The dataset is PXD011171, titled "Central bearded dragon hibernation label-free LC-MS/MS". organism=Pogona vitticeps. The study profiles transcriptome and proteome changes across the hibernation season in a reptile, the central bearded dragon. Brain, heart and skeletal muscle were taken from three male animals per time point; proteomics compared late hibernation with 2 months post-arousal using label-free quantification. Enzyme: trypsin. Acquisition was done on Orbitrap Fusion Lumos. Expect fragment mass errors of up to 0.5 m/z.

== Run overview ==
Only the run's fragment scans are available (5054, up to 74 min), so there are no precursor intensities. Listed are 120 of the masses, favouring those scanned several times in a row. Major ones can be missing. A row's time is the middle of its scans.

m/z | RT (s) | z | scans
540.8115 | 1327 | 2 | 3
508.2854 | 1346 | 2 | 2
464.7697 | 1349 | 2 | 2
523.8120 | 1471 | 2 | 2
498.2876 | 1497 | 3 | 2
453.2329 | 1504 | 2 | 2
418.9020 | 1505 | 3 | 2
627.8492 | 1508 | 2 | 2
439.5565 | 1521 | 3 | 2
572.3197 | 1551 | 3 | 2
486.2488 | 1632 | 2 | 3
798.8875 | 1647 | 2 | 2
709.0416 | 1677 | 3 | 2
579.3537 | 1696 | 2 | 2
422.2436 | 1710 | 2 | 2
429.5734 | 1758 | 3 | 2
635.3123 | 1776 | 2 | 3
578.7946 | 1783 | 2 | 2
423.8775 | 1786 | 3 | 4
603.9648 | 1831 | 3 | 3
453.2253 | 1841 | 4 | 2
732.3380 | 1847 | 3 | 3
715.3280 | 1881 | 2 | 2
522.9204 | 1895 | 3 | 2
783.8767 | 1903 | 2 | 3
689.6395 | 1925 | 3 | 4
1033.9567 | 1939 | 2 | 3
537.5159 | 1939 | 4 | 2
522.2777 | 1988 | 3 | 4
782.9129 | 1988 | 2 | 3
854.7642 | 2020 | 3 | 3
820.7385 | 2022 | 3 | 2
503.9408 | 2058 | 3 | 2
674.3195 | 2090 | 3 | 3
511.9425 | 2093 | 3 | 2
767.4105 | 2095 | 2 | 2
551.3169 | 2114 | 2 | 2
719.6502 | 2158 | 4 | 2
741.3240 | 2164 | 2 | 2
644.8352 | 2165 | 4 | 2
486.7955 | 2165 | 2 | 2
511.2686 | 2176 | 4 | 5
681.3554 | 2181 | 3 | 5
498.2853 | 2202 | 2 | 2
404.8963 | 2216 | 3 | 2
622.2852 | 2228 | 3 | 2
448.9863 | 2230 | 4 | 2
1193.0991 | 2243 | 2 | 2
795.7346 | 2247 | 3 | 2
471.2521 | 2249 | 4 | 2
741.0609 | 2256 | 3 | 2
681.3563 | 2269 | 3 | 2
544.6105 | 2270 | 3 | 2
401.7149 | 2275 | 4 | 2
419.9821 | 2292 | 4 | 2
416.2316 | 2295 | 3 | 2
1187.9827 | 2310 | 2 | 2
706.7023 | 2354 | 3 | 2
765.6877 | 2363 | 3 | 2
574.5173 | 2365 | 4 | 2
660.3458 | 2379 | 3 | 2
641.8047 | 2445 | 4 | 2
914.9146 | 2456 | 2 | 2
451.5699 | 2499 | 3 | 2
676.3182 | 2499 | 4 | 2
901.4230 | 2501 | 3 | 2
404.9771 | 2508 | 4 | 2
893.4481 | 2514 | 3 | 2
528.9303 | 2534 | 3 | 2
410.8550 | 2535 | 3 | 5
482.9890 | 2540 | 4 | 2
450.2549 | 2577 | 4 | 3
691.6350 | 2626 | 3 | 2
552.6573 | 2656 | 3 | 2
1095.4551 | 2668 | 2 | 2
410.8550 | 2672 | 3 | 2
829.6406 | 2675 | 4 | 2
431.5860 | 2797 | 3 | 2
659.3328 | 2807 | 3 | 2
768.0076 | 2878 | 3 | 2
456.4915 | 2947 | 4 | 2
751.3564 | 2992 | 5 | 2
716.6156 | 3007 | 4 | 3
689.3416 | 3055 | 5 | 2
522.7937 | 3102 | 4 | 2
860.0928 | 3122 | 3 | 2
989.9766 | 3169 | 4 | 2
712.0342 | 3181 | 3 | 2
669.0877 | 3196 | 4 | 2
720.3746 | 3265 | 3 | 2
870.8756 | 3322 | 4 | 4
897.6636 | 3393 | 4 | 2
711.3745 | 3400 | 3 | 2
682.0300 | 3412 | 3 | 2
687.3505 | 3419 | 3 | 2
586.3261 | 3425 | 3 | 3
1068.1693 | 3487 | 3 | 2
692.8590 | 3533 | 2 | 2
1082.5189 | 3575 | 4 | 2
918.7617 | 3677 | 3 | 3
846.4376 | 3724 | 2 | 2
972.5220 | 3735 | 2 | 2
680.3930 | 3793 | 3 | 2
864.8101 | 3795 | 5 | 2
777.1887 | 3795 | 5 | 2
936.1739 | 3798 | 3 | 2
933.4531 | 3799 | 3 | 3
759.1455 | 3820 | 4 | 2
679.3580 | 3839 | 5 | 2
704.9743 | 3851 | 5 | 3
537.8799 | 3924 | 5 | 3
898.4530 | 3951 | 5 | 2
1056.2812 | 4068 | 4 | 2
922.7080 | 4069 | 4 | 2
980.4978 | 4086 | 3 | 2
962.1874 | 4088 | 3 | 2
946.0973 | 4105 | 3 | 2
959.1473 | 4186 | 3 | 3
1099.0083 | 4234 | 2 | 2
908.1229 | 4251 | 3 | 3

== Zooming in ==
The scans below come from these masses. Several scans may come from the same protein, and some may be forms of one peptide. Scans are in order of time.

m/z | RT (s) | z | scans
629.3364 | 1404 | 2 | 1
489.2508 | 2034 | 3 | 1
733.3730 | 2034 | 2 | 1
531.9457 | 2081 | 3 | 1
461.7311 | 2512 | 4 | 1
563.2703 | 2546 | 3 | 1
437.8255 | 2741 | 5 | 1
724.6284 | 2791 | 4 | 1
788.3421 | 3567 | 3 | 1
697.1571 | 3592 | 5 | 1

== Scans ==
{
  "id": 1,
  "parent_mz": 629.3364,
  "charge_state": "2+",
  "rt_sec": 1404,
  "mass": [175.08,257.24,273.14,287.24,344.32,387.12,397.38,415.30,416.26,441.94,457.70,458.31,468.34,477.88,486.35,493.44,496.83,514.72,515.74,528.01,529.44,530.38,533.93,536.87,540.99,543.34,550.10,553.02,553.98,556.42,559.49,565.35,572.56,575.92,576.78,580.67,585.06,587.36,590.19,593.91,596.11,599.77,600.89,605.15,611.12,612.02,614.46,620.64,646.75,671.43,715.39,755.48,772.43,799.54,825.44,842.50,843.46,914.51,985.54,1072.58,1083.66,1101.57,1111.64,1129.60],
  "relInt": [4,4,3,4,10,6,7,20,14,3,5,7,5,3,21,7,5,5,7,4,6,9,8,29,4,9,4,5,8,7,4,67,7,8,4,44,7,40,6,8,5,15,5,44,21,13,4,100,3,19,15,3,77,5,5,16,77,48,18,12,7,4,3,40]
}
Annotated peaks:
y_1 +R: 175.08
y_4 +PGS: 416.26
y_5 +N: 530.38
y_6 +G: 587.36
y_7 +K: 715.39
y_8 +G: 772.43
y_9 +A: 843.46
y_10 +A: 914.51
y_11 +A: 985.54
y_11^2: 493.44
y_12 +S: 1072.58
y_12^2: 536.87
y_13 +G: 1129.60
y_13^2: 565.35
b_3 +KGS: 273.14
b_4 +A: 344.32
b_5 +A: 415.30
b_6 +A: 486.35
b_7 +G: 543.34
b_8 +K: 671.43
b_10 +GN: 842.50
b_13 +PGS: 1083.66
y_8-17: 755.48
y_13-18: 1111.64
b_5-18: 397.38
b_6-18: 468.34
a_6: 458.31
p-18^2: 620.64
Leading candidate: KGSAAAGKGNPGSR
P(correct): 99%
From: Tetratricopeptide repeat protein 9A (TTC9, A0ABM5FA43)

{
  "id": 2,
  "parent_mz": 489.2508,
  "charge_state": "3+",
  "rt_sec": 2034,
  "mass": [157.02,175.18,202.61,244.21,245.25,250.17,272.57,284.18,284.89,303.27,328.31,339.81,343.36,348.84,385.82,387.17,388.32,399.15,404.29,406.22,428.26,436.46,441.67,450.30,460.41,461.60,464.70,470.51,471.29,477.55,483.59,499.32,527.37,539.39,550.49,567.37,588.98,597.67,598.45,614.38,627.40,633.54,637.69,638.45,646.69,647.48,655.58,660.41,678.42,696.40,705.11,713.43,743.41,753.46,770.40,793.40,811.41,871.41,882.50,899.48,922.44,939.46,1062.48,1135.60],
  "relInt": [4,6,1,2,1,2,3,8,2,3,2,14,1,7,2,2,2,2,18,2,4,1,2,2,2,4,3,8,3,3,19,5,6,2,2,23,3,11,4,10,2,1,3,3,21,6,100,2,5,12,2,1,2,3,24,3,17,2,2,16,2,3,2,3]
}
Annotated peaks:
y_1 +R: 175.18
y_2 +K: 303.27
y_3 +T: 404.29
y_4 +Y: 567.37
y_4^2: 284.18
y_5 +E: 696.40
y_5^2: 348.84
y_6 +D: 811.41
y_6^2: 406.22
y_7 +Q: 939.46
y_9^2 +RV: 597.67
y_10^2 +D: 655.58
b_4: 428.26
b_5 +V: 527.37
b_7 +QD: 770.40
b_8 +E: 899.48
b_9 +Y: 1062.48
y_3-17: 387.17
y_5-18: 678.42
y_5-18^2: 339.81
y_6-18: 793.40
y_9-18^2: 588.98
a_5: 499.32
b_11^2 or y_10-18^2: 646.69
p-18^3: 483.59
Leading candidate: GVDRVQDEYTKR
P(correct): 99%
From: Synaptic vesicle glycoprotein 2A (SV2A, A0A6J0TZC1)

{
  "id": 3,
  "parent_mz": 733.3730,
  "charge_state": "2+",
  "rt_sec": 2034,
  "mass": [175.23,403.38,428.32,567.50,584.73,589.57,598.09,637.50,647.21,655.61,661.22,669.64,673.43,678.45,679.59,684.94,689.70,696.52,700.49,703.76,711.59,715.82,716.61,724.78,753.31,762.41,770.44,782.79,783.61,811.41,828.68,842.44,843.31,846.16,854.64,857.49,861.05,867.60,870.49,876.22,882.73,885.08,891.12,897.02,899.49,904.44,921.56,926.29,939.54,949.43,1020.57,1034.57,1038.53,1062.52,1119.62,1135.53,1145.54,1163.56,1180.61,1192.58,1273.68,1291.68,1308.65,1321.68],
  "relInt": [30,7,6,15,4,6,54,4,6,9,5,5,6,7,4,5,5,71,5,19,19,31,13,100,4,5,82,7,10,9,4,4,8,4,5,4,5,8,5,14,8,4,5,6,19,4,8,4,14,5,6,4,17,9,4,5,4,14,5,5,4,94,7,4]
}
The same neutral mass as scan 2, at another charge and at about the same time. Shared peaks include that scan's b_8, b_9, y_1, y_4, y_5, y_6, y_7 and y_9^2.
Annotated peaks:
y_1 +R: 175.23
y_4 +YTK: 567.50
y_5 +E: 696.52
y_6 +D: 811.41
y_7 +Q: 939.54
y_8 +V: 1038.53
y_9^2 +R: 598.09
b_4: 428.32
b_7 +VQD: 770.44
b_8 +E: 899.49
b_9 +Y: 1062.52
b_10 +T: 1163.56
b_11 +K: 1291.68
y_5-18: 678.45
y_7-18: 921.56
y_8-18: 1020.57
b_6-18: 637.50
b_7-17: 753.31
b_10-18: 1145.54
b_11-18: 1273.68
a_9: 1034.57
y_10^2 or b_6: 655.61
p-18^2: 724.78
y_5-18 13C: 679.59
Leading candidate: GVDRVQDEYTKR
P(correct): 99%
From: Synaptic vesicle glycoprotein 2A (SV2A, A0A6J0TZC1)

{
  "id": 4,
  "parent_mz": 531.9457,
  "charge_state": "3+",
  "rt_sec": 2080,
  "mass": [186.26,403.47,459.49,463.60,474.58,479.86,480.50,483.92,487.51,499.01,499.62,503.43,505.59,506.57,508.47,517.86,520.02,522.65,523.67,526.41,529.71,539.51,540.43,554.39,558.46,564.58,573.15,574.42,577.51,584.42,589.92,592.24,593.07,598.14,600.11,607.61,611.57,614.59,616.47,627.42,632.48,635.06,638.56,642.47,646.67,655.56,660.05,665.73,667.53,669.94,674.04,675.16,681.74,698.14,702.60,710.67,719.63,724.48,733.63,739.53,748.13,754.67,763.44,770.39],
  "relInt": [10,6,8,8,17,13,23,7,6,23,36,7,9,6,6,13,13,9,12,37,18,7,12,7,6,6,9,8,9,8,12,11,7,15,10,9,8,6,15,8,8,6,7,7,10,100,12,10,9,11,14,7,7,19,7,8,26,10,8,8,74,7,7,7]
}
Annotated peaks:
y_4: 540.43
y_8^2: 520.02
y_9^2 +D: 577.51
y_11^2 +GV: 655.56
y_12^2 +K: 719.63
y_13^2 +G: 748.13
b_11^2: 592.24
b_12^2 +Y: 674.04
b_13^2 +T: 724.48
Leading candidate: VGKGVDRVQDEYTK
P(correct): 99%
From: Synaptic vesicle glycoprotein 2A (SV2A, A0A6J0TZC1)

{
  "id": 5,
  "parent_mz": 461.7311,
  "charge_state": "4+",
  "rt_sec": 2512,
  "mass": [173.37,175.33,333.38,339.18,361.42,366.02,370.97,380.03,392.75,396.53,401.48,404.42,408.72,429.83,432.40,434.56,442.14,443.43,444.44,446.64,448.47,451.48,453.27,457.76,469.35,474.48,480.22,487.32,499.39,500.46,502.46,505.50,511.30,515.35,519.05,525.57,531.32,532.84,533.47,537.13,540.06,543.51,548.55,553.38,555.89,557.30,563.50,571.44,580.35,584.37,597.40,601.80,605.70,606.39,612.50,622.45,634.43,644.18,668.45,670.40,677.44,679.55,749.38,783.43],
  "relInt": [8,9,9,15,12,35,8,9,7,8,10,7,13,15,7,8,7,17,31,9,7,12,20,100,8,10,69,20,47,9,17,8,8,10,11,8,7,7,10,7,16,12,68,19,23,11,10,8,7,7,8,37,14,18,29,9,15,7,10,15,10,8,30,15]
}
Annotated peaks:
y_1 +R: 175.33
y_3 +GE: 361.42
y_4 +L: 474.48
y_6^2 +RQ: 380.03
y_7^2 +E: 444.44
y_8^2 +A: 480.22
y_9^2 +H: 548.55
y_9^3: 366.02
y_11^2 +FD: 679.55
b_4: 487.32
b_5 +F: 634.43
b_6 +D: 749.38
y_5-18: 584.37
b_4-18: 469.35
Leading candidate: RLGC[+57.0215]FDHAERQLGER
P(correct): 99%
From: (E3-independent) E2 ubiquitin-conjugating enzyme isoform X1 (UBE2O, A0ABM5FMF8)

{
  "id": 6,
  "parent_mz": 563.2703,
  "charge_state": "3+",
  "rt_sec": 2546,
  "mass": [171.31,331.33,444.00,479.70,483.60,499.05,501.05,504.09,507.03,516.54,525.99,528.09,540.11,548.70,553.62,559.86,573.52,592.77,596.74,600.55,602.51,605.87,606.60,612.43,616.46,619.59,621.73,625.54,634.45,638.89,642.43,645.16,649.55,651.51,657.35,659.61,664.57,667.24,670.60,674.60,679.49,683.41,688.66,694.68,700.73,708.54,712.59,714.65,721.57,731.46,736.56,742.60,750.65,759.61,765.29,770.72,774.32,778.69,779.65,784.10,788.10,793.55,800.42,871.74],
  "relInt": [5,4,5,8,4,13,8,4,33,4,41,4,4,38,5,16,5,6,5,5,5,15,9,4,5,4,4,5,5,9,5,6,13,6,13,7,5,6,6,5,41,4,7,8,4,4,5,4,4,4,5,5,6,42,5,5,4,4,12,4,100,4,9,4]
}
Annotated peaks:
y_8^2: 479.70
y_9^2 +H: 548.70
y_10^2 +D: 605.87
y_11^2 +F: 679.49
y_12^2 +C[+57.0215]: 759.61
y_12^3: 507.03
y_13^2 +G: 788.10
y_13^3: 525.99
Leading candidate: LGC[+57.0215]FDHAERQLGER
P(correct): 99%
From: (E3-independent) E2 ubiquitin-conjugating enzyme isoform X1 (UBE2O, A0ABM5FMF8)

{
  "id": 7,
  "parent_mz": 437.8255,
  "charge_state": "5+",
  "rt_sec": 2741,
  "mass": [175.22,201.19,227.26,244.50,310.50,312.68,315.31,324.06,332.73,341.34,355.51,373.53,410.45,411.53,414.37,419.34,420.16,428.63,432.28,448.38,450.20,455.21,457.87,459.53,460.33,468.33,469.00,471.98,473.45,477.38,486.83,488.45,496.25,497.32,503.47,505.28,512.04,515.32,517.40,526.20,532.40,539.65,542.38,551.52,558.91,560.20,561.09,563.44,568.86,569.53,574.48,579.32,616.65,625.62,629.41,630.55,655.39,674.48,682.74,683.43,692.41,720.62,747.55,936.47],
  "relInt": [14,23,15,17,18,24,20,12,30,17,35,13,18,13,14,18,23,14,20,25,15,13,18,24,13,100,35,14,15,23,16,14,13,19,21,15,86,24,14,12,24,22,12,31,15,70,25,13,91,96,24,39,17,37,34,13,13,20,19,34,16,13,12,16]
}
Annotated peaks:
y_1 +R: 175.22
y_5^2: 355.51
y_7^2 +PE: 468.33
y_8^2 +S: 512.04
y_9^2 +N: 568.86
y_12^2 +EDI: 747.55
b_4: 432.28
b_5 +F: 579.32
b_6 +I: 692.41
b_8 +ED: 936.47
b_8^2: 469.00
y_10^2 or b_11^2: 625.62
Leading candidate: TSKDFIEDINSPEHIQRR
P(correct): 99%
From: Gamma-aminobutyric acid type B receptor subunit 2 (GABBR2, A0ABM5GA98)

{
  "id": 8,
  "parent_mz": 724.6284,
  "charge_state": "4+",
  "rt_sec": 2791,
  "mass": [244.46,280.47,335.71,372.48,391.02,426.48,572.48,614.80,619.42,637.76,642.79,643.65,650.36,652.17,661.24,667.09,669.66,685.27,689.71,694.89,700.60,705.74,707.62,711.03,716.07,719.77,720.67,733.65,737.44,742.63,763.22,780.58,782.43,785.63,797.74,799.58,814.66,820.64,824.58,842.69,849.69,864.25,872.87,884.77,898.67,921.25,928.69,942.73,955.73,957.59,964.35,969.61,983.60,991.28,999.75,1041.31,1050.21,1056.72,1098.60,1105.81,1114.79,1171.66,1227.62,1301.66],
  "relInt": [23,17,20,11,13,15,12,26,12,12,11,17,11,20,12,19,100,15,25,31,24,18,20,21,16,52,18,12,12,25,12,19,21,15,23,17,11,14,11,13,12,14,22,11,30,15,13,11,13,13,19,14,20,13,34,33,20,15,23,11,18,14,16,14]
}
Annotated peaks:
y_2 +PK: 244.46
y_3 +K: 372.48
y_5 +TV: 572.48
y_6 +P: 669.66
y_7 +Q: 797.74
y_8 +T: 898.67
y_9 +A: 969.61
y_10 +S: 1056.72
y_11 +D: 1171.66
b_3 +AAH: 280.47
b_7: 799.58
b_9 +LA: 983.60
b_10 +D: 1098.60
b_11 +E: 1227.62
b_18^2: 964.35
b_19^2 +A: 999.75
b_20^2 +T: 1050.21
y_7-17: 780.58
b_7-17: 782.43
b_20-18^2: 1041.31
b_14-18^2 or y_14-18^2: 733.65
b_14^2 or y_14^2: 742.63
Leading candidate: AAHFTRDLADEGKAIQDSATQPTVKPK
P(correct): 99%
From: (E3-independent) E2 ubiquitin-conjugating enzyme isoform X1 (UBE2O, A0ABM5FMF8)

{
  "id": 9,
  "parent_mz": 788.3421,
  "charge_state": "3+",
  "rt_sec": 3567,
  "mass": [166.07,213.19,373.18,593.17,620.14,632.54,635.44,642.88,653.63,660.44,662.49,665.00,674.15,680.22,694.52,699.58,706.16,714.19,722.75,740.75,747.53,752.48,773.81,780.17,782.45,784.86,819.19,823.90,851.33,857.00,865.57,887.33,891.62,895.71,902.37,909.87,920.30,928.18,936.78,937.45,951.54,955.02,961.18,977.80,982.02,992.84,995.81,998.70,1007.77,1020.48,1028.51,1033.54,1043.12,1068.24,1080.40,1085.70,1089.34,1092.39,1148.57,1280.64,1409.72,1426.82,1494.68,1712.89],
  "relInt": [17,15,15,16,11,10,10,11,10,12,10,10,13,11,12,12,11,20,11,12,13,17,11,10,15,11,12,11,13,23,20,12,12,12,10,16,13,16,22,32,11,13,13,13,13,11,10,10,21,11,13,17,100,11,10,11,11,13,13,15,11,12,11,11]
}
Annotated peaks:
y_1 +F: 166.07
y_11: 1426.82
y_11^2: 714.19
b_5: 593.17
b_6 +S: 680.22
b_8 +KE: 937.45
b_12: 1494.68
b_14 +SM: 1712.89
b_14^2: 857.00
b_15^2 +C[+57.0215]: 936.78
b_17^2 +PD: 1043.12
y_7-18: 851.33
b_8-17: 920.30
Leading candidate: GGYWESKEKQDWSMC[+57.0215]PDIF
P(correct): 99%
From: Oxysterol-binding protein (OSBP, A0A6J0TPB3)

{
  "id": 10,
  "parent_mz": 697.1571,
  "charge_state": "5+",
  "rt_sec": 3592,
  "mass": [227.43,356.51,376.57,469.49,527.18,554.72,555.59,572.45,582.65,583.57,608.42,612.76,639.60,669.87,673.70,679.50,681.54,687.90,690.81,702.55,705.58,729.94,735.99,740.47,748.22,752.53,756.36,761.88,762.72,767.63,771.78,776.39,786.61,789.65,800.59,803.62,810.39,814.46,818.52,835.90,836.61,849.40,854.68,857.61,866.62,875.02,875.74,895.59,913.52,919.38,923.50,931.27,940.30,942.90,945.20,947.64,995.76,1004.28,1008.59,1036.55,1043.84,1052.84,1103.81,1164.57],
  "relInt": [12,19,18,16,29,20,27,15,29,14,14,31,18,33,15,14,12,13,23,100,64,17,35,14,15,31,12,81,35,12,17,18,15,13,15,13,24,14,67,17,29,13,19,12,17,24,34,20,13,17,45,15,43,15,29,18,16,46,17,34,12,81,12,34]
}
Annotated peaks:
y_14^2: 761.88
y_15^2 +L: 818.52
y_16^2 +L: 875.02
y_18^2 +EE: 1004.28
y_19^2 +P: 1052.84
y_20^3 +T: 735.99
b_5: 608.42
b_7 +PA: 776.39
b_8 +F: 923.50
b_9 +L: 1036.55
b_10 +Q: 1164.57
a_9: 1008.59
y_18^3 or y_12^2: 669.87
y_13^2 or b_6: 705.58
Leading candidate: GC[+57.0215]FSRPAFLQLTPEELLLADDHTGRAVQSPR
P(correct): 99%
From: Protein phosphatase 1J (PPM1J, A0ABM5G6L8)

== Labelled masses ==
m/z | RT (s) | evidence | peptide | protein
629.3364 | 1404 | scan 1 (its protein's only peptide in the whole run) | KGSAAAGKGNPGSR | TTC9 (rests on one peptide)
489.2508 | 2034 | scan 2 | GVDRVQDEYTKR | SV2A
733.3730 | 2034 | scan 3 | GVDRVQDEYTKR | SV2A
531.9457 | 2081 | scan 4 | VGKGVDRVQDEYTK | SV2A
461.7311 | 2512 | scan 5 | RLGC[+57.0215]FDHAERQLGER | UBE2O
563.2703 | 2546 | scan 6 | LGC[+57.0215]FDHAERQLGER | UBE2O
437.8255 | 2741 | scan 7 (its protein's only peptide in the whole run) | TSKDFIEDINSPEHIQRR | GABBR2 (rests on one peptide)
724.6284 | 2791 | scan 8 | AAHFTRDLADEGKAIQDSATQPTVKPK | UBE2O
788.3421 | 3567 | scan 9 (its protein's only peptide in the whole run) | GGYWESKEKQDWSMC[+57.0215]PDIF | OSBP (rests on one peptide)
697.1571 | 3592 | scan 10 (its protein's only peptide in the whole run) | GC[+57.0215]FSRPAFLQLTPEELLLADDHTGRAVQSPR | PPM1J (rests on one peptide)

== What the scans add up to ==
- Scans 2, 3 and 4: 2 peptides of Synaptic vesicle glycoprotein 2A (SV2A, A0A6J0TZC1). These scans cover residues 30-44 of its 730 residues.
- Scans 5, 6 and 8: 3 peptides of (E3-independent) E2 ubiquitin-conjugating enzyme isoform X1 (UBE2O, A0ABM5FMF8). These scans cover residues 372-386 and 1283-1309 of its 1366 residues.